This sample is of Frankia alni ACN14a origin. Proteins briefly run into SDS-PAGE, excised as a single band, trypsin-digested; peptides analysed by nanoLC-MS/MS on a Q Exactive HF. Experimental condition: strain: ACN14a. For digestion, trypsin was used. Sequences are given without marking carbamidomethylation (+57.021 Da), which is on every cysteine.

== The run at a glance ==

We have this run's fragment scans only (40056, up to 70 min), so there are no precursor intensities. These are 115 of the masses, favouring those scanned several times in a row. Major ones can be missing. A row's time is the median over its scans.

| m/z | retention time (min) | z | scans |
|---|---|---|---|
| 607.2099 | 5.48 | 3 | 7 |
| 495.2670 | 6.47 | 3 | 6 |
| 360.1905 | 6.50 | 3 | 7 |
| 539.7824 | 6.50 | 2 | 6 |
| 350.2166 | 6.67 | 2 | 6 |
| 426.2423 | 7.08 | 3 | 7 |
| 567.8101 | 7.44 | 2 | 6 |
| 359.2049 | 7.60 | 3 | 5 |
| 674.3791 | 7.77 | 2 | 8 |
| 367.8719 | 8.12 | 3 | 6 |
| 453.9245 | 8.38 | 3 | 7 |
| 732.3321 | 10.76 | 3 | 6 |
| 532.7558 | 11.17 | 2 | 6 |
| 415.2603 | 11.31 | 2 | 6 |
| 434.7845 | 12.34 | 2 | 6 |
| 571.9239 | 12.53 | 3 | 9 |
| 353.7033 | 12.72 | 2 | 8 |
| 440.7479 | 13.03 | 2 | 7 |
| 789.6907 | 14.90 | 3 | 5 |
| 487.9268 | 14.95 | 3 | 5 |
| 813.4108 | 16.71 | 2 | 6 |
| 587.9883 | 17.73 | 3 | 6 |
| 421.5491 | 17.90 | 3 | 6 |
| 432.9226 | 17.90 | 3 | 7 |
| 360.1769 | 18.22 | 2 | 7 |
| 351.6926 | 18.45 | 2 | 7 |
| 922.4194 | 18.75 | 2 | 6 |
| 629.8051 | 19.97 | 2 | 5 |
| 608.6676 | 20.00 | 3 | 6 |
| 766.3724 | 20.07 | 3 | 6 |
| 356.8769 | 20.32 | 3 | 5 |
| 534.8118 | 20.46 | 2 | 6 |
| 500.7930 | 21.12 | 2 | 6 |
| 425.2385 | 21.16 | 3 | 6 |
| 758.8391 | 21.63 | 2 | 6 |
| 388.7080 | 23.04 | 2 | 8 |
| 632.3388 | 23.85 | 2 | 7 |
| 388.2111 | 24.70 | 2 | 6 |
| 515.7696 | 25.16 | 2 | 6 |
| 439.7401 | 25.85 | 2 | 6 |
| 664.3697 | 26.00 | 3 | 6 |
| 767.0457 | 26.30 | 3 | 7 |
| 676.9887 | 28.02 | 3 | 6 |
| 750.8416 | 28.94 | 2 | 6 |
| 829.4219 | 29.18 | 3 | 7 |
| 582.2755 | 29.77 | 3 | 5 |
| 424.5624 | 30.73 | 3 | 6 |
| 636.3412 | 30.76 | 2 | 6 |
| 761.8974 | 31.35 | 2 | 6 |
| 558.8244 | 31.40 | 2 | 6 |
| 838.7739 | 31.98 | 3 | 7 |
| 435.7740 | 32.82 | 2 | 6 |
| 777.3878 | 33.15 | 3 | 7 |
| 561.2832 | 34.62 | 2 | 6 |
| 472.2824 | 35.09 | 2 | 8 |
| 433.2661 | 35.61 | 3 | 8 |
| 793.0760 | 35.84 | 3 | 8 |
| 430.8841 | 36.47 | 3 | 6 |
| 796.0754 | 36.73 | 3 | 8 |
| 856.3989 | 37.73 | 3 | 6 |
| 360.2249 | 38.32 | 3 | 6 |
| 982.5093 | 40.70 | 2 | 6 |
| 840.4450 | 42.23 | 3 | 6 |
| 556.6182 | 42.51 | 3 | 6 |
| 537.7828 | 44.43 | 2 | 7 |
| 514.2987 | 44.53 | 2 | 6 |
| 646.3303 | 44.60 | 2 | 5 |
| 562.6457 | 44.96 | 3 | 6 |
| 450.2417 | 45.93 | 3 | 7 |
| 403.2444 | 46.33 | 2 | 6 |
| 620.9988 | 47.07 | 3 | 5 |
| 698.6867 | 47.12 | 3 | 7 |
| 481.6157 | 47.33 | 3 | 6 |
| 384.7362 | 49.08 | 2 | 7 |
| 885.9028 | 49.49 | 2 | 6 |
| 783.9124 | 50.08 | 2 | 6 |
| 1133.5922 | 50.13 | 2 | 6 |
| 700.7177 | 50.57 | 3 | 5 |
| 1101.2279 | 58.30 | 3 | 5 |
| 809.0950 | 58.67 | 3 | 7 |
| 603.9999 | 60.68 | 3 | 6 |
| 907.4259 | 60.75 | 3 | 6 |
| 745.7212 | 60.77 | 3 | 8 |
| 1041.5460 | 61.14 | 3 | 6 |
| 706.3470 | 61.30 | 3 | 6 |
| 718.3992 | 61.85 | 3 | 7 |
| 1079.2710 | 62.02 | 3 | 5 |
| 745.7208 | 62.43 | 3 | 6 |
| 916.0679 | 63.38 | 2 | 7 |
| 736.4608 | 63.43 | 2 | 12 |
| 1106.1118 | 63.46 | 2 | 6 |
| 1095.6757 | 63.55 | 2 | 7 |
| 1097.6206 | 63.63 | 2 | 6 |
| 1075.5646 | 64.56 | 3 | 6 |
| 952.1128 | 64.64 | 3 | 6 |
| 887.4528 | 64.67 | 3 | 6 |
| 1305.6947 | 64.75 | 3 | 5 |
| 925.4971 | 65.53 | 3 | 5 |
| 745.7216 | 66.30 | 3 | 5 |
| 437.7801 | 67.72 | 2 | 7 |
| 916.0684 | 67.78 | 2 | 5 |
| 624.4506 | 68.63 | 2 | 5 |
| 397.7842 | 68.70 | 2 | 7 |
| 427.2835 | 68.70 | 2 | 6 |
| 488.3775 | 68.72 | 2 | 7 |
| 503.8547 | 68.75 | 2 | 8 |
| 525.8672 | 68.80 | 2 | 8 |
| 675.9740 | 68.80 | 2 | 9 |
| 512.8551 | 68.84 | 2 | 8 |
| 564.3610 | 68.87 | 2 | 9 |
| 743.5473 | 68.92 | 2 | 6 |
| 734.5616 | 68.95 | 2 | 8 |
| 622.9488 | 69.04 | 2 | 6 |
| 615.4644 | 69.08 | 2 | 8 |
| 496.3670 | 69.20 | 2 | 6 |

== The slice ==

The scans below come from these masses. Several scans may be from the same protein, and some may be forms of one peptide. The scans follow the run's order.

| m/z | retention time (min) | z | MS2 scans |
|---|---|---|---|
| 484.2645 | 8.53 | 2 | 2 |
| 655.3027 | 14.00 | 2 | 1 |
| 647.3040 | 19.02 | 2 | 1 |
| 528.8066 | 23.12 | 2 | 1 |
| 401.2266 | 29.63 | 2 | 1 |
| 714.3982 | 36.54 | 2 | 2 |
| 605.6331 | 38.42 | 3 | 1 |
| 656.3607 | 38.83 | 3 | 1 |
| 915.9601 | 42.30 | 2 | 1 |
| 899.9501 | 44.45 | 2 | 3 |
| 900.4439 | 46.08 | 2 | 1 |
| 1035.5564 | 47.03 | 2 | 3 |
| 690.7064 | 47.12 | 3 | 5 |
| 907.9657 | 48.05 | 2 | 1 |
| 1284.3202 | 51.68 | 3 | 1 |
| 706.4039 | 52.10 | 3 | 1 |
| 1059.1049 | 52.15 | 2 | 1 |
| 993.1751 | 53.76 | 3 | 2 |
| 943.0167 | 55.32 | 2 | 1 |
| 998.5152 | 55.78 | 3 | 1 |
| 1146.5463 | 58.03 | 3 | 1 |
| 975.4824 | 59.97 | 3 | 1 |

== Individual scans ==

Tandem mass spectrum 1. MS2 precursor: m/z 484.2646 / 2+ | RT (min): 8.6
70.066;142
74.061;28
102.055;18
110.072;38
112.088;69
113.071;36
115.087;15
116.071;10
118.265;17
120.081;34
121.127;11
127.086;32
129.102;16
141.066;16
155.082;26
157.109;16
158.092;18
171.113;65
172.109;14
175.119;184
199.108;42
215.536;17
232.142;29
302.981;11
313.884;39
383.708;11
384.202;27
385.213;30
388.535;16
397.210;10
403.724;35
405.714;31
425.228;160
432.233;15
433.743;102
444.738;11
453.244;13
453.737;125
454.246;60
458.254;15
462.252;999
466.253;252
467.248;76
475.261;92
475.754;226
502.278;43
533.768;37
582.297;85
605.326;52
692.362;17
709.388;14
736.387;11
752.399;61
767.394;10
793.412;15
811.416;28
Annotated peaks: y_1 +R 175.119 | y_2 +G 232.142 | y_4 +PH 466.253 | y_6^2 +FR 385.213 | y_7^2 +P 433.743 | b_2 +TP 199.108 | b_4 +FR 502.278 | b_6 +PH 736.387 | b_7 +G 793.412 | b_7^2 397.210 | y_1-18 157.109 | y_1-17 158.092 | y_5-17 605.326 | y_6-17 752.399 | y_7-17^2 425.228 | a_1 74.061 | a_2 171.113 | p-18^2 475.261 | p-17^2 475.754 | int. PFRPHG 692.362 | imm(P) 70.066 | imm(H) 110.072 | imm(R-17) 112.088 | imm(F) 120.081
Putative peptide: TPFRPHGR, near certain
Source protein: Beta-ketoadipyl CoA thiolase with thiolase-like domain (FRAAL2097, Q0RNY9)

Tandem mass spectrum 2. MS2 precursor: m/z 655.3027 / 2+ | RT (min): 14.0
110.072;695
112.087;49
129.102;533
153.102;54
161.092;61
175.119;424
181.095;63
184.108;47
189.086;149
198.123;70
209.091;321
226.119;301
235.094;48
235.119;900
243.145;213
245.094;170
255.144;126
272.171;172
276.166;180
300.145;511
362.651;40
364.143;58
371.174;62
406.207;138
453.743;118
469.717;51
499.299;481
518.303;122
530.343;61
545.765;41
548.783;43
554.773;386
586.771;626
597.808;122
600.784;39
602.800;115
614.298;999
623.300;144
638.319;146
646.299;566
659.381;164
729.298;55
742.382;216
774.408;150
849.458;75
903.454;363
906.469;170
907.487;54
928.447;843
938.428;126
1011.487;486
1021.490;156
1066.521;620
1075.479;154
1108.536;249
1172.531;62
Annotated peaks: y_1 +R 175.119 | y_2 +P 272.171 | y_4 +LN 499.299 | y_7 +GAD 742.382 | y_9 +GE 928.447 | y_10 +M[Oxidation] 1075.479 | y_11 +P 1172.531 | y_11^2 586.771 | b_2 +HP 235.119 | y_2-17 255.144 | y_10-64 1011.487 | y_11-64 1108.536 | y_11-64^2 554.773 | b_3-18 364.143 | p-64^2 623.300 | p-18^2 646.299 | imm(H) 110.072 | imm(R-17) 112.087
Putative peptide: HPM[Oxidation]GEGADLNPR, near certain
Source protein: Beta-ketoadipyl CoA thiolase with thiolase-like domain (FRAAL2097, Q0RNY9)

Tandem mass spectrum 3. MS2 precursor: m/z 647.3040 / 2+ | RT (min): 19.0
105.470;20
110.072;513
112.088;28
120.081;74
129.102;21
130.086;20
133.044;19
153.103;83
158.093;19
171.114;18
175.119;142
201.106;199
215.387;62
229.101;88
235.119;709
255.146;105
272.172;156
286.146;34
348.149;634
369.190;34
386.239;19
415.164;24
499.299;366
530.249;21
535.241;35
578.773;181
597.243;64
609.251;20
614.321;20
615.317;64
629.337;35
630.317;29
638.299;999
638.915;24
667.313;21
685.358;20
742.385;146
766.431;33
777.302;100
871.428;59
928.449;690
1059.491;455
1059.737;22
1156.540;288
Relative to scan 2, this peptide measures about 16.00 Da lighter. Recurring here: scan 2's b_2, y_1, y_2, y_4, y_7 and y_9. Shifted by that mass, divided by the ion's charge: that scan's y_10 to 1059.491, y_11 to 1156.540, y_11^2 to 578.773.
Annotated peaks: y_1 +R 175.119 | y_2 +P 272.172 | y_4 +LN 499.299 | y_5 +D 614.321 | y_6 +A 685.358 | y_7 +G 742.385 | y_8 +E 871.428 | y_9 +G 928.449 | y_10 +M 1059.491 | y_10^2 530.249 | y_11 +P 1156.540 | y_11^2 578.773 | b_2 +HP 235.119 | b_6 609.251 | y_1-17 158.093 | y_2-17 255.146 | y_3-17 369.190 | b_3-18 348.149 | b_8-18 777.302 | p-18^2 638.299 | int. PM-28 201.106 | int. PM 229.101 | int. PMGE 415.164 | imm(H) 110.072 | imm(R-17) 112.088
Putative peptide: HPMGEGADLNPR, near certain
Source protein: Beta-ketoadipyl CoA thiolase with thiolase-like domain (FRAAL2097, Q0RNY9)

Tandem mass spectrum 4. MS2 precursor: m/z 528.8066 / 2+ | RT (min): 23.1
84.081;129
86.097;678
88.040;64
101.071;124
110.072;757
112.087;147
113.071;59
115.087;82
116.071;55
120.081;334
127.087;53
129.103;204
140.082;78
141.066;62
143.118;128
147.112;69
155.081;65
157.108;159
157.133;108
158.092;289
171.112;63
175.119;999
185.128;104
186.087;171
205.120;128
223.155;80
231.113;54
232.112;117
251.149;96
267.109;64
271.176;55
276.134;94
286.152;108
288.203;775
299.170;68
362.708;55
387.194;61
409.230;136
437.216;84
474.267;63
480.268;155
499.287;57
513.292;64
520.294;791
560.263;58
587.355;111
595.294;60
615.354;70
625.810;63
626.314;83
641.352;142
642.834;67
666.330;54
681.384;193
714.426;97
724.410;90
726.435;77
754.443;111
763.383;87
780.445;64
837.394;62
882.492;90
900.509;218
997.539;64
Annotated peaks: y_1 +R 175.119 | y_5 615.354 | y_6 +V 714.426 | y_7 +W 900.509 | b_4 513.292 | b_5 +Q 641.352 | b_6 +I 754.443 | b_7 +Q 882.492 | y_1-18 157.108 | y_1-17 158.092 | y_2-17 286.152 | p-17^2 520.294 | int. VAQ 299.170 | imm(L/I) 86.097 | imm(Q) 101.071 | imm(R-17) 112.087
Putative peptide: RWVAQIQR, near certain
Source protein: HTH-type transcriptional regulator (FRAAL1314, Q0RR48)

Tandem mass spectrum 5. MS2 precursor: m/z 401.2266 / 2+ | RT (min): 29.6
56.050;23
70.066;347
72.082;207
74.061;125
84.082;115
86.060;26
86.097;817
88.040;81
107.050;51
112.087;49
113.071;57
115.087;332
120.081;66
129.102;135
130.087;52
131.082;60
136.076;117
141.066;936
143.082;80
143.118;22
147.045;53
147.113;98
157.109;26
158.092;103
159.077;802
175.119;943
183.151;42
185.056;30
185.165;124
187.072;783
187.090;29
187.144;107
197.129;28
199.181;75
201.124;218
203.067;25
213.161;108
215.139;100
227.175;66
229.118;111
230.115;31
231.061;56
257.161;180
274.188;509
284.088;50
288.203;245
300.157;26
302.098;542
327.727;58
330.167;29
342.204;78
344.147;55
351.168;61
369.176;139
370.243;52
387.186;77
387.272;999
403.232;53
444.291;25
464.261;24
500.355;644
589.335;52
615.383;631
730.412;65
Annotated peaks: y_1 +R 175.119 | y_2 +V 274.188 | y_3 +I 387.272 | y_4 +L 500.355 | y_5 +D 615.383 | y_6 +D 730.412 | b_2 +AD 187.072 | b_3 +D 302.098 | y_1-18 157.109 | y_1-17 158.092 | y_2-17 257.161 | y_3-17 370.243 | b_3-18 284.088 | a_2 159.077 | int. IV-28 185.165 | int. LI-28 199.181 | int. DL-28 201.124 | int. DD-28 203.067 | int. IV 213.161 | int. LI 227.175 | int. DL 229.118 | int. DD 231.061 | int. DLI 342.204 | int. DDL 344.147 | imm(V) 72.082 | imm(L/I) 86.097 | imm(D) 88.040 | imm(R-17) 112.087
Putative peptide: ADDLIVR, near certain
Source protein: Beta-ketoadipyl CoA thiolase with thiolase-like domain (FRAAL2097, Q0RNY9)

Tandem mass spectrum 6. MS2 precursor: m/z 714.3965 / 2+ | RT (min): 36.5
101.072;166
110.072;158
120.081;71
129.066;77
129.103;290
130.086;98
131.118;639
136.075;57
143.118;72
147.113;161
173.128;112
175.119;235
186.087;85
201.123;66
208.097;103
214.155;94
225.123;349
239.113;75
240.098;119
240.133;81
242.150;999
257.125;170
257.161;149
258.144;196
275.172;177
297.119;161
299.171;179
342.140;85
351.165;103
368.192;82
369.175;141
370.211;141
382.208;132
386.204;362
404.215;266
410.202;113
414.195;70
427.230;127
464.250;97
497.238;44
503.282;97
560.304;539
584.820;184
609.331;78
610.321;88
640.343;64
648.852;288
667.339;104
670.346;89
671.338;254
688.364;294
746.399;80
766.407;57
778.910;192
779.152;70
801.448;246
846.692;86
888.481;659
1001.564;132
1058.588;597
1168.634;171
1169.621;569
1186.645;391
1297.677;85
Annotated peaks: y_1 +K 147.113 | y_2 +Q 275.172 | y_3 +E 404.215 | y_4 +V 503.282 | y_5 +G 560.304 | y_6 +Q 688.364 | y_7 +L 801.448 | y_8 +S 888.481 | y_9 +L 1001.564 | y_10 +G 1058.588 | y_11 +Q 1186.645 | b_2 +IQ 242.150 | b_3 +Q 370.211 | b_4 +G 427.230 | y_1-18 129.103 | y_1-17 130.086 | y_2-18 257.161 | y_2-17 258.144 | y_3-18 386.204 | y_6-17 671.338 | y_11-18 1168.634 | y_11-17 1169.621 | y_11-18^2 584.820 | y_12-17 1297.677 | y_12-18^2 648.852 | b_2-17 225.123 | b_4-17 410.202 | b_6-18 609.331 | b_6-17 610.321 | a_2 214.155 | int. LS-28 173.128 | int. QG 186.087 | int. LS 201.123 | int. QQ 257.125 | int. QGL 299.171 | imm(Q) 101.072
Putative peptide: IQQGLSLQGVEQK, near certain
Source protein: HTH-type transcriptional regulator (FRAAL1314, Q0RR48)

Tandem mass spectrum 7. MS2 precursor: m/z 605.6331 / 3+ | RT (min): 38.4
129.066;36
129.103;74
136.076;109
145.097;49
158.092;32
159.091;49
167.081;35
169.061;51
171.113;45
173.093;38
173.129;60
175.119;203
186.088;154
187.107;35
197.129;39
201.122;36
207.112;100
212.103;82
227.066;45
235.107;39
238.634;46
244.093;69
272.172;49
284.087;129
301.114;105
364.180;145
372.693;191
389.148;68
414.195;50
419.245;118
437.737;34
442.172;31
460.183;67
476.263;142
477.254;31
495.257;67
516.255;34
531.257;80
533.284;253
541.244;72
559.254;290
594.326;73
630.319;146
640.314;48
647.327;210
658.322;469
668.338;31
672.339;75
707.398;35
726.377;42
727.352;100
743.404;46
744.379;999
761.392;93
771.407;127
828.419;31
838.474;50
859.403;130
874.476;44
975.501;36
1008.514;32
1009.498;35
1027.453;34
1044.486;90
Annotated peaks: y_1 +R 175.119 | y_4 +PGF 476.263 | y_4^2 238.634 | y_5 +G 533.284 | y_6 +N 647.327 | y_7 +P 744.379 | y_7^2 372.693 | y_8 +D 859.403 | y_10 +GQ 1044.486 | b_2 +VP 197.129 | b_6 559.254 | b_7 +V 658.322 | b_8 +I 771.407 | y_1-17 158.092 | y_5-17 516.255 | y_7-17 727.352 | y_7-17^2 364.180 | y_10-17 1027.453 | b_6-64 495.257 | b_6-18 541.244 | b_7-64 594.326 | b_7-18 640.314 | a_6 531.257 | int. AV 171.113 | int. GQ 186.088 | int. PN 212.103 | int. QD 244.093 | int. GQD 301.114 | int. PM[Oxidation]GS 389.148 | int. IGQD 414.195 | int. PM[Oxidation]GSA 460.183
Putative peptide: VPM[Oxidation]GSAVIGQDPNGPGFR, near certain
Source protein: 3-ketoacyl-CoA thiolase (Thiolase I, acetyl-CoA transferase) (fadA, Q0RG14)

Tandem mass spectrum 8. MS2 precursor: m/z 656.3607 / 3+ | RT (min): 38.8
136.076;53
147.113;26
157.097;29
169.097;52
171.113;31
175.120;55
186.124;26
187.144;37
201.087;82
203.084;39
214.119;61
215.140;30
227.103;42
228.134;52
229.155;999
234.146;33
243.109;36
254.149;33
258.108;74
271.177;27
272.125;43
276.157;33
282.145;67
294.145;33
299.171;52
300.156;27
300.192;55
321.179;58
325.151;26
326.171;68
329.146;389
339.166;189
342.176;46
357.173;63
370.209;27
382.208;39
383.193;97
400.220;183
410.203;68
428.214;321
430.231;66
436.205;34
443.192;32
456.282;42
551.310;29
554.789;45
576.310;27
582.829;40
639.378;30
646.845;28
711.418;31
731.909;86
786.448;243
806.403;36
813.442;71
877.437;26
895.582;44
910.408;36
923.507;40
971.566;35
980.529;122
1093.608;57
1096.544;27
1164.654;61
Annotated peaks: y_1 +R 175.120 | y_6 576.310 | y_8 +PL 786.448 | y_9 +H 923.507 | y_10 +G 980.529 | y_11 +L 1093.608 | y_12 +A 1164.654 | y_12^2 582.829 | y_16^2 731.909 | y_17^2 +Y 813.442 | b_2 +VN 214.119 | b_3 +Q 342.176 | b_3-17 325.151 | a_2 186.124 | int. GGAI 299.171 | imm(Y) 136.076
Putative peptide: VNQYGGAIALGHPLASSGVR, very likely
Source protein: Beta-ketoadipyl CoA thiolase with thiolase-like domain (FRAAL2097, Q0RNY9)

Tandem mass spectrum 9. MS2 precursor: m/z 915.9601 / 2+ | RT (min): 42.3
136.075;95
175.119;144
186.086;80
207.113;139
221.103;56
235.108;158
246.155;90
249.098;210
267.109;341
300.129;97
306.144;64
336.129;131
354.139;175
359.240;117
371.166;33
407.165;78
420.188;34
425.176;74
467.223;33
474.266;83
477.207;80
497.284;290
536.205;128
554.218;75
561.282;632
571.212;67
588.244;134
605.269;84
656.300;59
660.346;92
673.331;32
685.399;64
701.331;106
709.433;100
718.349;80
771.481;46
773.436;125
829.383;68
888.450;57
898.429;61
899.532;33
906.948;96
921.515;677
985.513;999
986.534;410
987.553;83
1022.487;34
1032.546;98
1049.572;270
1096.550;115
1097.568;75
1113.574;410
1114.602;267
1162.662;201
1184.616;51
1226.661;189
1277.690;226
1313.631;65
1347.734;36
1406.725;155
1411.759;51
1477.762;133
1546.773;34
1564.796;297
Annotated peaks: y_1 +R 175.119 | y_2 +A 246.155 | y_5 +PM[Oxidation]A 561.282 | y_6 +V 660.346 | y_7 +L 773.436 | y_8 +D 888.450 | y_9 +P 985.513 | y_10 +Q 1113.574 | y_11 +I 1226.661 | y_13 +GQ 1411.759 | b_2 +AY 235.108 | b_3 +A 306.144 | b_4 +N 420.188 | b_5 +G 477.207 | b_6 +Q 605.269 | b_7 +I 718.349 | y_5-64 497.284 | y_7-64 709.433 | y_9-64 921.515 | y_10-64 1049.572 | y_10-17 1096.550 | y_11-64 1162.662 | y_13-64 1347.734 | b_6-17 588.244 | b_7-17 701.331 | b_8-17 829.383 | a_2 207.113 | p-18^2 906.948 | int. AN 186.086 | int. NGQ 300.129 | int. ANGQ 371.166 | imm(Y) 136.075
Putative peptide: AYANGQIQPDLVPM[Oxidation]AAR, near certain
Source protein: Beta-ketoadipyl CoA thiolase with thiolase-like domain (FRAAL2097, Q0RNY9)

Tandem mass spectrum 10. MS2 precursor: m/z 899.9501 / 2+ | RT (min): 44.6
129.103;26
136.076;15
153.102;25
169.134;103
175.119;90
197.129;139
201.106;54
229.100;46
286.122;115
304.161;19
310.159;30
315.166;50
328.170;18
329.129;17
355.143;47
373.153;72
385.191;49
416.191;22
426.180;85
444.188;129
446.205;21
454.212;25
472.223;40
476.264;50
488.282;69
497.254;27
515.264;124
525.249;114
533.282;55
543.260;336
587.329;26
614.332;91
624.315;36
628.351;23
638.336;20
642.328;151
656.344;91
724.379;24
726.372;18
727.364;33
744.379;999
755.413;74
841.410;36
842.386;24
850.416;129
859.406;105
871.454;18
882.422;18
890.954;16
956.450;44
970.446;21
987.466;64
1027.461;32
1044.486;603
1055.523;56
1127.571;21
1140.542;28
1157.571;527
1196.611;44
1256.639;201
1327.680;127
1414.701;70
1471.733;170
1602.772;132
Against scan 7, this peptide measures about 15.99 Da lighter. The peaks in common include scan 7's b_2, y_1, y_4, y_5, y_7, y_8 and y_10. Moved by the same mass: that scan's b_6 to 543.260, b_7 to 642.328, b_8 to 755.413.
Annotated peaks: y_1 +R 175.119 | y_4 +PGF 476.264 | y_5 +G 533.282 | y_7 +PN 744.379 | y_8 +D 859.406 | y_9 +Q 987.466 | y_10 +G 1044.486 | y_11 +I 1157.571 | y_12 +V 1256.639 | y_13 +A 1327.680 | y_14 +S 1414.701 | y_15 +G 1471.733 | y_16 +M 1602.772 | y_17^2 +P 850.416 | b_2 +VP 197.129 | b_3 +M 328.170 | b_4 +G 385.191 | b_5 +S 472.223 | b_6 +A 543.260 | b_7 +V 642.328 | b_8 +I 755.413 | b_11 +GQD 1055.523 | y_8-17 842.386 | y_9-17 970.446 | y_10-17 1027.461 | y_11-17 1140.542 | b_3-18 310.159 | b_5-18 454.212 | b_6-18 525.249 | b_7-18 624.315 | a_2 169.134 | a_6 515.264 | a_7 614.332 | int. PM-28 201.106 | int. PM 229.100 | int. PMG 286.122 | int. GSAV 315.166 | int. PMGS 373.153 | int. PMGSA 444.188
Putative peptide: VPMGSAVIGQDPNGPGFR, near certain
Source protein: 3-ketoacyl-CoA thiolase (Thiolase I, acetyl-CoA transferase) (fadA, Q0RG14)

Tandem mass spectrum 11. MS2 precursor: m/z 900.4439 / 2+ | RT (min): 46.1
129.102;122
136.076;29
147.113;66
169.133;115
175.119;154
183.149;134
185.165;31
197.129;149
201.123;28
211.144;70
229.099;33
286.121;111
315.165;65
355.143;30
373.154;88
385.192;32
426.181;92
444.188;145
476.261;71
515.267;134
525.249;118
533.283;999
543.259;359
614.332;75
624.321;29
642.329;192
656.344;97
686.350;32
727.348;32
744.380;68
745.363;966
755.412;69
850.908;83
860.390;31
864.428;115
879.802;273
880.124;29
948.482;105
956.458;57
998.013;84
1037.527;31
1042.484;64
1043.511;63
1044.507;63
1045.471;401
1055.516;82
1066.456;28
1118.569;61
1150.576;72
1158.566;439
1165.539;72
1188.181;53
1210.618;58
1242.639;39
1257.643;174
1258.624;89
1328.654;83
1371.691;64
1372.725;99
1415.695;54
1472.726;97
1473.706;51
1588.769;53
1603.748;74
Compared with scan 10, the neutral mass is about 0.99 Da heavier. Shared peaks include scan 10's b_4, b_6, b_7, b_8, b_11, y_1, y_4 and y_5. Moved by the same mass: scan 10's y_7 to 745.363, y_8 to 860.390, y_10 to 1045.471, y_13 to 1328.654, y_14 to 1415.695.
Annotated peaks: y_1 +R 175.119 | y_4 +PGF 476.261 | y_5 +G 533.283 | y_7 +PN[Deamidated] 745.363 | y_8 +D 860.390 | y_10 +GQ 1045.471 | y_13 +AVI 1328.654 | y_14 +S 1415.695 | y_15 +G 1472.726 | y_16 +M 1603.748 | y_17^2 +P 850.908 | b_2 +VP 197.129 | b_4 +MG 385.192 | b_6 +SA 543.259 | b_7 +V 642.329 | b_8 +I 755.412 | b_11 +GQD 1055.516 | b_6-18 525.249 | b_7-18 624.321 | a_2 169.133 | a_6 515.267 | a_7 614.332 | int. PM 229.099 | int. PMG 286.121 | int. GSAV 315.165 | int. PMGS 373.154 | int. PMGSA 444.188
Putative peptide: VPMGSAVIGQDPN[Deamidated]GPGFR, near certain
Source protein: 3-ketoacyl-CoA thiolase (Thiolase I, acetyl-CoA transferase) (fadA, Q0RG14)

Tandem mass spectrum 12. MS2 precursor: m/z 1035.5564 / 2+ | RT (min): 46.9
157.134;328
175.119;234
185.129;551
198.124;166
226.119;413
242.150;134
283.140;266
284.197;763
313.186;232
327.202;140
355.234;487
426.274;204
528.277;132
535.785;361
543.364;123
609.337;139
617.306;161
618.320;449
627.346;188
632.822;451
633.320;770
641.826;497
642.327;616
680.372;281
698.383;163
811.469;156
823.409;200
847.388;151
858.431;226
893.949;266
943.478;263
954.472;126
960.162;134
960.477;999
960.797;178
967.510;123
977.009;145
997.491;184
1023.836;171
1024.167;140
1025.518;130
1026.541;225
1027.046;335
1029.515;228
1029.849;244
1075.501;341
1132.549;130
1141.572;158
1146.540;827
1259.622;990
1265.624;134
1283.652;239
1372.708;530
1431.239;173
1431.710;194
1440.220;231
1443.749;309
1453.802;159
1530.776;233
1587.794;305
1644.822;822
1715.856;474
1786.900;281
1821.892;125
Annotated peaks: y_1 +R 175.119 | y_5 543.364 | y_15 1453.802 | b_5 617.306 | b_8 +GLA 858.431 | b_9-18 954.472 | p-18^2 1026.541 | p-17^2 1027.046
Putative peptide: ARYPEGLANQGIGAELIAAR, toss-up
Source protein: 3-ketoacyl-CoA thiolase (Thiolase I, acetyl-CoA transferase) (fadA, Q0RG14), if the peptide is right
Likely also present: AIVAAGGSAIIADLNDERGEK [z=2] - b_2 185.129 | b_3 284.197 | b_4 355.234 | b_5 426.274 | y_5 618.320 | b_8 627.346 | b_9 698.383 | b_10 811.469 | y_7 847.388 | y_8 960.477 | y_9 1075.501 | y_10 1146.540 | y_11 1259.622 | y_12 1372.708 | y_13 1443.749 | y_14 1530.776 | y_15 1587.794 | y_16 1644.822 | y_17 1715.856 | y_18 1786.900

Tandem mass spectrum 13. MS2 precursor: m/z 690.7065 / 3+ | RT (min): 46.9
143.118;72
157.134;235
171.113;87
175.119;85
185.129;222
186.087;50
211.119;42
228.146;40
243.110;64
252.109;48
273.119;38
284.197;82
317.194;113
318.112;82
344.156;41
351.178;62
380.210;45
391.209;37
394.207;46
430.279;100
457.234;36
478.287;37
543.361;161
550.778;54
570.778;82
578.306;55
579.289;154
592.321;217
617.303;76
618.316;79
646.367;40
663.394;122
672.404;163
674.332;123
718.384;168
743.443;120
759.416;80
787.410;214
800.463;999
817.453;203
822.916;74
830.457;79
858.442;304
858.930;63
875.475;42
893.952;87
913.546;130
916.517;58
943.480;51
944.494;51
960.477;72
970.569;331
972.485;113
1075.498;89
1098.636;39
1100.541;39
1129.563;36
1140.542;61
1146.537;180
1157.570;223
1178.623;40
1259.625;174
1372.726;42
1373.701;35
Annotated peaks: y_1 +R 175.119 | y_3 +AA 317.194 | y_4 +I 430.279 | y_5 +L 543.361 | y_6 +E 672.404 | y_7 +A 743.443 | y_8 +G 800.463 | y_9 +I 913.546 | y_10 +G 970.569 | y_11 +Q 1098.636 | b_2 +AR 228.146 | b_3 +Y 391.209 | b_5 +PE 617.303 | b_6 +G 674.332 | b_7 +L 787.410 | b_7^2 394.207 | b_8 +A 858.442 | b_9 +N 972.485 | b_10 +Q 1100.541 | b_10^2 550.778 | b_11 +G 1157.570 | b_11^2 579.289 | b_2-17 211.119 | b_11-17 1140.542 | b_11-17^2 570.778 | a_7 759.416 | a_8 830.457 | a_9 944.494 | int. GL-28 143.118 | int. GL 171.113 | int. AN 186.087 | int. NQ 243.110
Putative peptide: ARYPEGLANQGIGAELIAAR, near certain
Source protein: 3-ketoacyl-CoA thiolase (Thiolase I, acetyl-CoA transferase) (fadA, Q0RG14)
Likely also present: AIVAAGGSAIIADLNDERGEK [z=3] - b_2 185.129 | b_3 284.197 | y_5 618.316 | y_8 960.477 | y_9 1075.498 | y_10 1146.537 | y_11 1259.625

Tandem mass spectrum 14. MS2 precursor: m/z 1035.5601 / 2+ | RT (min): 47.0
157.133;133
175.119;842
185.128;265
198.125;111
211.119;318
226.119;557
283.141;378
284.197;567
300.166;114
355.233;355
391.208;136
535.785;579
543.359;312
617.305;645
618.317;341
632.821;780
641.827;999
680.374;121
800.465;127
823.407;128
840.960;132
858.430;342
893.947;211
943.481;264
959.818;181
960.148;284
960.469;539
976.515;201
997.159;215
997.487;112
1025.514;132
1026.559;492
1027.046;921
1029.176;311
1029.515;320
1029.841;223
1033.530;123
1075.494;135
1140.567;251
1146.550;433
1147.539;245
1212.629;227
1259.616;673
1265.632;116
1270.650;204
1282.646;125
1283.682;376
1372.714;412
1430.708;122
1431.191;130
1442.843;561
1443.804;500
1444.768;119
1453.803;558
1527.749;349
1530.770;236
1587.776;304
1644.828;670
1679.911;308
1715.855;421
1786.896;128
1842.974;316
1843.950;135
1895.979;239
The same neutral mass as scan 13, at another charge and at about the same time. The peaks in common include scan 13's b_3, b_5, b_8, y_1, y_5 and y_8.
Annotated peaks: y_1 +R 175.119 | y_5 543.359 | y_8 +GAE 800.465 | y_13 1283.682 | y_15 +GL 1453.803 | y_17 +PE 1679.911 | y_18 +Y 1842.974 | b_3 +ARY 391.208 | b_5 +PE 617.305 | b_8 +GLA 858.430 | b_12 1270.650 | b_15 +GAE 1527.749 | b_19 1895.979 | y_3-17 300.166 | b_2-17 211.119 | p-18^2 1026.559 | p-17^2 1027.046
Putative peptide: ARYPEGLANQGIGAELIAAR, very likely
Source protein: 3-ketoacyl-CoA thiolase (Thiolase I, acetyl-CoA transferase) (fadA, Q0RG14)
Likely also present: AIVAAGGSAIIADLNDERGEK [z=2] - b_2 185.128 | b_3 284.197 | b_4 355.233 | y_5 618.317 | y_8 960.469 | y_9 1075.494 | y_11 1259.616 | y_14 1530.770 | y_17 1715.855 | y_18 1786.896

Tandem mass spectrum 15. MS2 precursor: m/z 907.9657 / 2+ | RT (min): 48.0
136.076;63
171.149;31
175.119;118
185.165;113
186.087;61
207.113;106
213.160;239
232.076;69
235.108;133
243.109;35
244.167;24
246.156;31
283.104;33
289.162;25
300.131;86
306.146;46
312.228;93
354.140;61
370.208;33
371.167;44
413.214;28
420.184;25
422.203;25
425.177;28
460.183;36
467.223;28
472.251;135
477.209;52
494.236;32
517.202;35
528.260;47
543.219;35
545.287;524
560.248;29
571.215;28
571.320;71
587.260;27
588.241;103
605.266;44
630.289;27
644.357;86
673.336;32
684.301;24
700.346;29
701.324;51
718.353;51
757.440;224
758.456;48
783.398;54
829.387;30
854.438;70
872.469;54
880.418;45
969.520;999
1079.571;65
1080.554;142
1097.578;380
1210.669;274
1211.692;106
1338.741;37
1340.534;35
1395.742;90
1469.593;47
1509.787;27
Compared with scan 9, this peptide measures about 15.99 Da lighter. Recurring here: that scan's b_2, b_3, b_4, b_5, b_6, b_7, y_1 and y_2. Moved by the same mass: scan 9's y_5 to 545.287, y_6 to 644.357, y_7 to 757.440, y_8 to 872.469, y_9 to 969.520.
Annotated peaks: y_1 +R 175.119 | y_2 +A 246.156 | y_5 +PMA 545.287 | y_6 +V 644.357 | y_7 +L 757.440 | y_8 +D 872.469 | y_9 +P 969.520 | y_10 +Q 1097.578 | y_11 +I 1210.669 | y_13 +GQ 1395.742 | y_14 +N 1509.787 | b_2 +AY 235.108 | b_3 +A 306.146 | b_4 +N 420.184 | b_5 +G 477.209 | b_6 +Q 605.266 | b_7 +I 718.353 | y_5-17 528.260 | y_10-18 1079.571 | y_10-17 1080.554 | b_5-17 460.183 | b_6-18 587.260 | b_6-17 588.241 | b_7-18 700.346 | b_7-17 701.324 | b_8-17 829.387 | a_2 207.113 | int. LV-28 185.165 | int. AN 186.087 | int. LV 213.160 | int. ANG 243.109 | int. NGQ 300.131 | int. QIQ 370.208 | int. ANGQ 371.167 | int. NGQI 413.214 | imm(Y) 136.076
Putative peptide: AYANGQIQPDLVPMAAR, near certain
Source protein: Beta-ketoadipyl CoA thiolase with thiolase-like domain (FRAAL2097, Q0RNY9)

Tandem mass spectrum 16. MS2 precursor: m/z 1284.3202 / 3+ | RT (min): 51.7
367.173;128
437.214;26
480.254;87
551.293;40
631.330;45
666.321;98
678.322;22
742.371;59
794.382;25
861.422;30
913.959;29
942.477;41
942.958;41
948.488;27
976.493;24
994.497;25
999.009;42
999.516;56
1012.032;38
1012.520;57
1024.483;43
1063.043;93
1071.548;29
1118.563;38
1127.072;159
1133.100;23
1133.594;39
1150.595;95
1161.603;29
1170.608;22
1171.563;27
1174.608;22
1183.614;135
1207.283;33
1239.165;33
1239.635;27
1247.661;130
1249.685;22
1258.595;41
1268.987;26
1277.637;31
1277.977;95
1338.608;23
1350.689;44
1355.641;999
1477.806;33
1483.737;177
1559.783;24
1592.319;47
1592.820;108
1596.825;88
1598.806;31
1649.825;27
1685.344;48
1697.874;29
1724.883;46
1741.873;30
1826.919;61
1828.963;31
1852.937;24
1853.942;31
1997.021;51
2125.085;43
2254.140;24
Annotated peaks: y_5 631.330 | y_7 +TE 861.422 | y_8 +Y 1024.483 | y_9 +F 1171.563 | y_10 +S 1258.595 | y_11 +P 1355.641 | y_11^2 678.322 | y_12 +K 1483.737 | y_12^2 742.371 | y_13 +L 1596.825 | y_14 +Q 1724.883 | y_15 +Q 1852.937 | y_17^2 +GL 1012.032 | y_27^2 1592.319 | y_28^2 +D 1649.825 | y_29^2 +A 1685.344 | y_30^2 +L 1741.873 | y_30^3 1161.603 | y_31^3 +H 1207.283 | b_3 +TQH 367.173 | b_4 +L 480.254 | b_5 +A 551.293 | b_6 +D 666.321 | b_7 +Q 794.382 | b_9 +TV 994.497 | b_10 +R 1150.595 | b_11 +P 1247.661 | b_15 1697.874 | b_16 +E 1826.919 | b_16^2 913.959 | b_17^2 +G 942.477 | b_18 +L 1997.021 | b_18^2 999.009 | b_19 +Q 2125.085 | b_19^2 1063.043 | b_20^2 +Q 1127.072 | b_21^2 +L 1183.614 | y_11-17 1338.608 | b_9-18 976.493 | b_20-17^2 1118.563 | b_21-18^2 1174.608 | b_22-17^2 1239.165 | p-18^3 1277.637 | p-17^3 1277.977 | int. HLAD 437.214 | b_18^2 iso1 999.516 | y_27^2 iso1 1592.820 | y_15 iso1 1853.942
Putative peptide: TQHLADQTVRPTTTFEGLQQLKPSFYTEQWAAR as its M+2 isotope, near certain
Source protein: 3-ketoacyl-CoA thiolase (Thiolase I, acetyl-CoA transferase) (fadA, Q0RG14)

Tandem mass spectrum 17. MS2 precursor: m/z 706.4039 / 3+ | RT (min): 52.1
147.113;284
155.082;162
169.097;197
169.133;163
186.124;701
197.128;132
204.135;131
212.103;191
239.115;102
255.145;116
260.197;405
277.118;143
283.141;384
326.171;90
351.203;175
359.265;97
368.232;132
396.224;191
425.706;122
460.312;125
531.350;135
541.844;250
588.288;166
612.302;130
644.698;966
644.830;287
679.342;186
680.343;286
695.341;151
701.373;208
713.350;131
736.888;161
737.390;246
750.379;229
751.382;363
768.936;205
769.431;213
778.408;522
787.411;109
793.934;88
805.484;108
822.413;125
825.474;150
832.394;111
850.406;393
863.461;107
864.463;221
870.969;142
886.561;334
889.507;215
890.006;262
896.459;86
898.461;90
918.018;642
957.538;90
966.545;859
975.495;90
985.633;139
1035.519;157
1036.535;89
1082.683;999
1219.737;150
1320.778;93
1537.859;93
Annotated peaks: y_1 +K 147.113 | y_2 +L 260.197 | y_3 +V 359.265 | y_4 +T 460.312 | y_5 +A 531.350 | y_8 +ELL 886.561 | y_9 +V 985.633 | y_10 +P 1082.683 | y_10^2 541.844 | y_11 +H 1219.737 | y_12 +T 1320.778 | y_14^2 +SE 768.936 | y_15^2 +L 825.474 | y_17^2 +GA 889.507 | y_18^2 +G 918.018 | y_19^2 +P 966.545 | y_19^3 644.698 | b_2 +GK 186.124 | b_10 898.461 | b_11 +H 1035.519 | b_15^2 737.390 | b_16^2 +L 793.934 | y_19-18^2 957.538 | b_2-17 169.097 | b_18-18^2 870.969 | int. PG 155.082 | int. PV-28 169.133 | int. PV 197.128 | int. PGG 212.103 | int. TH 239.115 | int. PGGA 283.141 | int. PVE 326.171 | int. PGGAL 396.224 | y_14^2 iso1 769.431 | y_17^2 iso1 890.006
Putative peptide: GKPGGALSETHPVELLATVLK, near certain
Source protein: 3-ketoacyl-CoA thiolase (Thiolase I, acetyl-CoA transferase) (fadA, Q0RG14)
Likely also present: AAFEQLAGGDVFGK [z=2] - y_2 204.135 | y_3 351.203 | y_7 679.342 | y_8 750.379 | y_9 863.461

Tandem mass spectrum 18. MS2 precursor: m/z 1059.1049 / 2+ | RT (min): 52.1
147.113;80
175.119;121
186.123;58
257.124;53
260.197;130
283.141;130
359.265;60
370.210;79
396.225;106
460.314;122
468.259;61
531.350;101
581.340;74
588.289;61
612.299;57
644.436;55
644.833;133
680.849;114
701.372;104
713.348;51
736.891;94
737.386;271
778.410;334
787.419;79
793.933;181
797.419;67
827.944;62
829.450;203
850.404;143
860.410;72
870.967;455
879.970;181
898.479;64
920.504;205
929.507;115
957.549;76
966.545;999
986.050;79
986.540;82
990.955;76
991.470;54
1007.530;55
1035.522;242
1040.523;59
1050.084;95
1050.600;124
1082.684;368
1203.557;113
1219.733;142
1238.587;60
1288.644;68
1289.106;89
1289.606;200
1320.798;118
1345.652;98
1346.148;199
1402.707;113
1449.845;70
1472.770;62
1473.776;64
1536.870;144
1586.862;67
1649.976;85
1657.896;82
The same neutral mass as scan 17, at another charge and at about the same time. Recurring here: scan 17's y_2, y_3, y_4, y_5, y_10, y_11, y_12 and y_19^2.
Annotated peaks: y_1 +K 147.113 | y_2 +L 260.197 | y_3 +V 359.265 | y_4 +T 460.314 | y_5 +A 531.350 | y_6 +L 644.436 | y_10 1082.684 | y_11 +H 1219.733 | y_12 +T 1320.798 | y_13 +E 1449.845 | y_14 +S 1536.870 | y_19^2 966.545 | b_2 +GK 186.123 | b_6 468.259 | b_7 +L 581.340 | b_9 +SE 797.419 | b_11 +TH 1035.522 | b_14^2 +PVE 680.849 | b_15 +L 1473.776 | b_15^2 737.386 | b_16 +L 1586.862 | b_16^2 793.933 | b_17 +A 1657.896 | b_17^2 829.450 | b_18^2 +T 879.970 | b_19^2 +V 929.507 | b_20^2 +L 986.050 | y_19-18^2 957.549 | b_18-18^2 870.967 | b_19-18^2 920.504 | a_11 1007.530 | p-18^2 1050.084 | p-17^2 1050.600 | int. PGGA 283.141 | int. PGGAL 396.225
Putative peptide: GKPGGALSETHPVELLATVLK, near certain
Source protein: 3-ketoacyl-CoA thiolase (Thiolase I, acetyl-CoA transferase) (fadA, Q0RG14)

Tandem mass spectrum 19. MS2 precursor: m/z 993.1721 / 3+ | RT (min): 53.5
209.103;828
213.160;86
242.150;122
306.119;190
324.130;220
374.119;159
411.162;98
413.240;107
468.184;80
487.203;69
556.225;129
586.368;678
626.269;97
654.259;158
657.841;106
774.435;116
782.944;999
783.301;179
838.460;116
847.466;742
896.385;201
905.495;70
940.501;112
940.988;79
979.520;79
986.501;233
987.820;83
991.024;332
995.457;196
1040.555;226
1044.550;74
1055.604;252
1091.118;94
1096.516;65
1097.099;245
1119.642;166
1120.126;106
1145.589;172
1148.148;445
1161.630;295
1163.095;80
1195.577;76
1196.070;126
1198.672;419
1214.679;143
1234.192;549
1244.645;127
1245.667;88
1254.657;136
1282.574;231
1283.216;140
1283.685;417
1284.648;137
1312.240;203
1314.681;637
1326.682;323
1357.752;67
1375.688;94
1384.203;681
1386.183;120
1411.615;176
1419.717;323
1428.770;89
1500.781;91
Annotated peaks: y_6 586.368 | y_12 1214.679 | y_15^2 +PPR 782.944 | y_16^2 +E 847.466 | y_18^2 +AD 940.501 | y_19^2 +T 991.024 | y_20^2 +V 1040.555 | y_21^2 +L 1097.099 | y_22^2 +E 1161.630 | y_23^2 +W 1254.657 | y_25^2 +SG 1326.682 | y_26^2 +D 1384.203 | y_27^2 +A 1419.717 | b_2 +HA 209.103 | b_3 +D 324.130 | b_4 +S 411.162 | b_5 +G 468.184 | b_6 +W 654.259 | b_7 +E 783.301 | b_8 +L 896.385 | b_9 +V 995.457 | b_10 +T 1096.516 | b_12 +AD 1282.574 | b_13 +E 1411.615 | b_22^2 1195.577 | y_15-17^2 774.435 | y_16-18^2 838.460 | y_26-17^2 1375.688 | b_3-18 306.119 | a_6 626.269 | p-18^3 986.501 | int. LV 213.160 | int. GLA 242.150 | b_22^2 iso1 1196.070
Putative peptide: HADSGWELVTADEPPRPTTTLDGLAGLR as its M+2 isotope, near certain
Source protein: Beta-ketoadipyl CoA thiolase with thiolase-like domain (FRAAL2097, Q0RNY9)

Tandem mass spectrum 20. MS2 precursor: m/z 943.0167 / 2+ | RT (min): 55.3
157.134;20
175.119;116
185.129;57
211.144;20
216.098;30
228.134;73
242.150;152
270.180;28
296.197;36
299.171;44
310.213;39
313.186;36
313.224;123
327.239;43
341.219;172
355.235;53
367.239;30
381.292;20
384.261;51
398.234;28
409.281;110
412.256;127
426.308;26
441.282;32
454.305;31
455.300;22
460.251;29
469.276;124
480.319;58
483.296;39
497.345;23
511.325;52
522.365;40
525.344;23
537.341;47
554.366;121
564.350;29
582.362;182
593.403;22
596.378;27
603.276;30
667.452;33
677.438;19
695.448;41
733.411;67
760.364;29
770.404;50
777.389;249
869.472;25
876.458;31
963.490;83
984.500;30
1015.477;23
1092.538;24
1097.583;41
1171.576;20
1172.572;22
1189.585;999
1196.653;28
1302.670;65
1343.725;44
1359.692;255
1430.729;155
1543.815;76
Annotated peaks: y_1 +R 175.119 | y_4 +AVD 460.251 | y_7 +PGY 777.389 | y_8 +V 876.458 | y_9 +S 963.490 | y_10 +E 1092.538 | y_11 +P 1189.585 | y_12 +L 1302.670 | y_13 +G 1359.692 | y_14 +A 1430.729 | y_15 +L 1543.815 | b_2 +IA 185.129 | b_3 +G 242.150 | b_4 +V 341.219 | b_5 +L 454.305 | b_6 +A 525.344 | b_7 +G 582.362 | b_8 +L 695.448 | y_7-17 760.364 | y_11-18 1171.576 | b_7-18 564.350 | b_8-18 677.438 | a_2 157.134 | a_4 313.224 | a_5 426.308 | a_6 497.345 | a_7 554.366 | a_8 667.452 | int. LP 211.144 | int. AGV 228.134 | int. GVL 270.180 | int. LAGL 355.235 | int. PGYAVD 603.276 | y_11-18 iso1 1172.572
Putative peptide: IAGVLAGLPESVPGYAVDR as its M+1 isotope, near certain
Source protein: Beta-ketoadipyl CoA thiolase with thiolase-like domain (FRAAL2097, Q0RNY9)

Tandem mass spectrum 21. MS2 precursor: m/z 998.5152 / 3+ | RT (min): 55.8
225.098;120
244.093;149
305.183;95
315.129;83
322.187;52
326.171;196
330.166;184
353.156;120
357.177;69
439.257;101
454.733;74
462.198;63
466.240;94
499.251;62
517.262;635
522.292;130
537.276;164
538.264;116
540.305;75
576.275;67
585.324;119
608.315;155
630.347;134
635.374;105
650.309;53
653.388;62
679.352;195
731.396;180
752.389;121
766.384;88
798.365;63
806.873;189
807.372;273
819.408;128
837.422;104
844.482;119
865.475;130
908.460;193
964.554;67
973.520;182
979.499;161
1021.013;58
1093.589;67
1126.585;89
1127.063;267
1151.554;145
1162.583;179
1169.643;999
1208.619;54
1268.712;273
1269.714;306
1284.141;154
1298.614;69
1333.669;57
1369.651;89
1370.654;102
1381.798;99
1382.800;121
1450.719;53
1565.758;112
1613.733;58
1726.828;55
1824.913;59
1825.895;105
Annotated peaks: y_3 +GTK 305.183 | y_5 +PD 517.262 | y_6 +L 630.347 | y_7 +T 731.396 | y_8 +I 844.482 | y_9 +E 973.520 | y_11 +PV 1169.643 | y_11^2 585.324 | y_12 +V 1268.712 | y_13 +I 1381.798 | b_2 +SH 225.098 | b_3 +Q 353.156 | b_4 +L 466.240 | b_5 +A 537.276 | b_6 +A 608.315 | b_7 +A 679.352 | b_8 +S 766.384 | b_9 +A 837.422 | b_10 +A 908.460 | b_10^2 454.733 | b_11 +A 979.499 | b_13 +GD 1151.554 | b_13^2 576.275 | b_14 +F 1298.614 | b_15 +A 1369.651 | b_17^2 +NE 806.873 | y_5-18 499.251 | b_9-18 819.408 | b_17-17^2 798.365 | int. NE 244.093 | int. ANE 315.129 | int. PVE 326.171 | int. NEI 357.177 | int. EIVP 439.257 | int. FANE 462.198 | int. PVEIT 540.305 | int. PVEITL 653.388 | b_17^2 iso1 807.372 | y_12 iso1 1269.714 | b_15 iso1 1370.654 | y_13 iso1 1382.800
Putative peptide: SHQLAAASAAAGDFANEIVPVEITLPDGTK, near certain
Source protein: 3-ketoacyl-CoA thiolase (Thiolase I, acetyl-CoA transferase) (fadA, Q0RG14)
Likely also present: TVEVGSVAPDFSLKDQNNEVITLSEFR [z=3] - y_2 322.187 | b_3 330.166 | y_4 538.264 | y_7 865.475 | y_8 964.554 | y_9 1093.589

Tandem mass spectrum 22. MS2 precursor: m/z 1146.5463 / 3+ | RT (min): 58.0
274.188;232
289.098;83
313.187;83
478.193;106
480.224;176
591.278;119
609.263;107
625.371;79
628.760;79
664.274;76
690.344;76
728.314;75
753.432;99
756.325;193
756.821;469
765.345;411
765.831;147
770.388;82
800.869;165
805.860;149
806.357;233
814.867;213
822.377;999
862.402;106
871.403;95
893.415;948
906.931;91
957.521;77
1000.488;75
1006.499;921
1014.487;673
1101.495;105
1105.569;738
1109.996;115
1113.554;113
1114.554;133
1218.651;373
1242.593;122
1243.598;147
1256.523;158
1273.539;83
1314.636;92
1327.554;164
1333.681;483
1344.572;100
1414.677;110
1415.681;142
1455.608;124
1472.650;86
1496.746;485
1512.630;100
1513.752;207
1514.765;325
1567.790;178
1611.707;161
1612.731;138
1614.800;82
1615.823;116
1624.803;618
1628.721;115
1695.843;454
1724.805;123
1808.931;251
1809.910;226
Annotated peaks: y_4 480.224 | y_5 +E 609.263 | y_7 +GV 765.345 | y_8 +G 822.377 | y_9 +A 893.415 | y_10 +I 1006.499 | y_11 +V 1105.569 | y_12 +I 1218.651 | y_13 +D 1333.681 | y_14 +Y 1496.746 | y_15 +A 1567.790 | y_16 +G 1624.803 | y_17 +A 1695.843 | y_18 +I 1808.931 | b_2 +QC 289.098 | b_12 1273.539 | b_13 +A 1344.572 | b_14 +Q 1472.650 | b_16 +GV 1628.721 | b_16^2 814.867 | b_17^2 +I 871.403 | b_18^2 +A 906.931 | b_22^2 1109.996 | b_29^2 1414.677 | b_12-17 1256.523 | b_12-17^2 628.760 | b_13-17 1327.554 | b_13-17^2 664.274 | b_14-17 1455.608 | b_14-17^2 728.314 | b_15-17 1512.630 | b_15-18^2 756.325 | b_15-17^2 756.821 | b_16-17 1611.707 | b_16-18^2 805.860 | b_16-17^2 806.357 | b_17-17 1724.805 | b_17-18^2 862.402 | b_22-17^2 1101.495 | int. IAGA 313.187
Putative peptide: QCGSSQQAAHFAAQGVIAGAYDIVIAGGVESMSR as its M+1 isotope, near certain
Source protein: 3-ketoacyl-CoA thiolase (Thiolase I, acetyl-CoA transferase) (fadA, Q0RG14)

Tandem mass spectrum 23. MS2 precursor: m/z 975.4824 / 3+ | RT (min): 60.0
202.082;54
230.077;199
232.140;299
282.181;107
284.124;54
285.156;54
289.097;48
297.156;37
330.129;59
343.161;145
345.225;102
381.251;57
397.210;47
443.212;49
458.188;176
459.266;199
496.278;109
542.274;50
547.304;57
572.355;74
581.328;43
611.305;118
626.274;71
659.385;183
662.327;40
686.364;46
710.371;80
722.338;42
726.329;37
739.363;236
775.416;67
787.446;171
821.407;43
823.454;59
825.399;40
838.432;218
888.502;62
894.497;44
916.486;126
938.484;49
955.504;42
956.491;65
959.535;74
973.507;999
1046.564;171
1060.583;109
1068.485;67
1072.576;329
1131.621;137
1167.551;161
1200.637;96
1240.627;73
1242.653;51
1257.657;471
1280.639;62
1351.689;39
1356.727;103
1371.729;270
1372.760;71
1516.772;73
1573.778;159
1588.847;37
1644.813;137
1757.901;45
Annotated peaks: y_2 +GR 232.140 | y_3 +I 345.225 | y_4 +N 459.266 | y_5 +L 572.355 | y_6 +S 659.385 | y_7 +Q 787.446 | y_8 +E 916.486 | y_9 +G 973.507 | y_10 +V 1072.576 | y_11 +Q 1200.637 | y_12 +G 1257.657 | y_13 +V 1356.727 | y_15 +GC 1573.778 | y_16 +A 1644.813 | y_17 +I 1757.901 | b_2 +ND 230.077 | b_3 +L 343.161 | b_4 +D 458.188 | b_6 +PA 626.274 | b_7 +L 739.363 | b_8 +V 838.432 | b_10 +DD 1068.485 | b_11 +V 1167.551 | b_12 +I 1280.639 | y_9-18 955.504 | y_12-17 1240.627 | b_7-17 722.338 | b_8-17 821.407 | a_2 202.082 | int. PAL 282.181 | int. DPA 284.124 | int. VGQ 285.156 | int. AGC 289.097 | int. VDD 330.129 | int. PALV 381.251 | int. LDPA 397.210 | int. LVDD 443.212 | int. PALVD 496.278 | int. PALVDD 611.305
Putative peptide: NDLDPALVDDVIAGCVGQVGEQSLNIGR, near certain
Source protein: 3-ketoacyl-CoA thiolase (Thiolase I, acetyl-CoA transferase) (fadA, Q0RG14)

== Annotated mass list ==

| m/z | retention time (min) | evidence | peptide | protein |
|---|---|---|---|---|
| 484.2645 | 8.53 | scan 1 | TPFRPHGR | Beta-ketoadipyl CoA thiolase with thiolase-like domain (Q0RNY9) |
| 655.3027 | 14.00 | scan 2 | HPM[Oxidation]GEGADLNPR | Beta-ketoadipyl CoA thiolase with thiolase-like domain (Q0RNY9) |
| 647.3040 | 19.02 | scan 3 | HPMGEGADLNPR | Beta-ketoadipyl CoA thiolase with thiolase-like domain (Q0RNY9) |
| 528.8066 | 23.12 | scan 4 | RWVAQIQR | HTH-type transcriptional regulator (Q0RR48) |
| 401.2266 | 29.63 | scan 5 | ADDLIVR | Beta-ketoadipyl CoA thiolase with thiolase-like domain (Q0RNY9) |
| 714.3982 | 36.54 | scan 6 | IQQGLSLQGVEQK | HTH-type transcriptional regulator (Q0RR48) |
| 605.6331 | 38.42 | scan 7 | VPM[Oxidation]GSAVIGQDPNGPGFR | fadA |
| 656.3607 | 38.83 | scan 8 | VNQYGGAIALGHPLASSGVR | Beta-ketoadipyl CoA thiolase with thiolase-like domain (Q0RNY9) |
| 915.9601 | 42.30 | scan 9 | AYANGQIQPDLVPM[Oxidation]AAR | Beta-ketoadipyl CoA thiolase with thiolase-like domain (Q0RNY9) |
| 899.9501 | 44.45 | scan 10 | VPMGSAVIGQDPNGPGFR | fadA |
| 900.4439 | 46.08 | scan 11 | VPMGSAVIGQDPN[Deamidated]GPGFR | fadA |
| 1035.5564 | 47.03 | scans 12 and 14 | ARYPEGLANQGIGAELIAAR | fadA |
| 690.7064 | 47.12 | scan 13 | ARYPEGLANQGIGAELIAAR | fadA |
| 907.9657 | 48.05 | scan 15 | AYANGQIQPDLVPMAAR | Beta-ketoadipyl CoA thiolase with thiolase-like domain (Q0RNY9) |
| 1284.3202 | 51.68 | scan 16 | TQHLADQTVRPTTTFEGLQQLKPSFYTEQWAAR as its M+2 isotope | fadA |
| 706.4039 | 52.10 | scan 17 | GKPGGALSETHPVELLATVLK | fadA |
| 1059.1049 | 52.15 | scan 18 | GKPGGALSETHPVELLATVLK | fadA |
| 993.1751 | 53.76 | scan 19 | HADSGWELVTADEPPRPTTTLDGLAGLR as its M+2 isotope | Beta-ketoadipyl CoA thiolase with thiolase-like domain (Q0RNY9) |
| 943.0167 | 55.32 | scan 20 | IAGVLAGLPESVPGYAVDR as its M+1 isotope | Beta-ketoadipyl CoA thiolase with thiolase-like domain (Q0RNY9) |
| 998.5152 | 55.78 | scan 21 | SHQLAAASAAAGDFANEIVPVEITLPDGTK | fadA |
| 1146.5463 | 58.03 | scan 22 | QCGSSQQAAHFAAQGVIAGAYDIVIAGGVESMSR as its M+1 isotope | fadA |
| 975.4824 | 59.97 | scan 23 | NDLDPALVDDVIAGCVGQVGEQSLNIGR | fadA |

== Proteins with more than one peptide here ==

- Scans 1, 2, 3, 5, 8, 9, 15, 19 and 20: 7 peptides of Beta-ketoadipyl CoA thiolase with thiolase-like domain (FRAAL2097, Q0RNY9). These scans cover residues 23-29, 67-85, 120-131, 178-230 and 329-348 of its 395 residues.
- Scans 4 and 6: 2 peptides of HTH-type transcriptional regulator (FRAAL1314, Q0RR48). These scans cover residues 21-33 and 108-115 of its 169 residues.
- Scans 7, 10, 11, 13, 14, 16, 17, 18, 21, 22 and 23: 7 peptides of 3-ketoacyl-CoA thiolase (Thiolase I, acetyl-CoA transferase) (fadA, Q0RG14). These scans cover residues 17-37, 43-70, 90-161 and 176-238 of its 397 residues. Scan 12 may belong here too.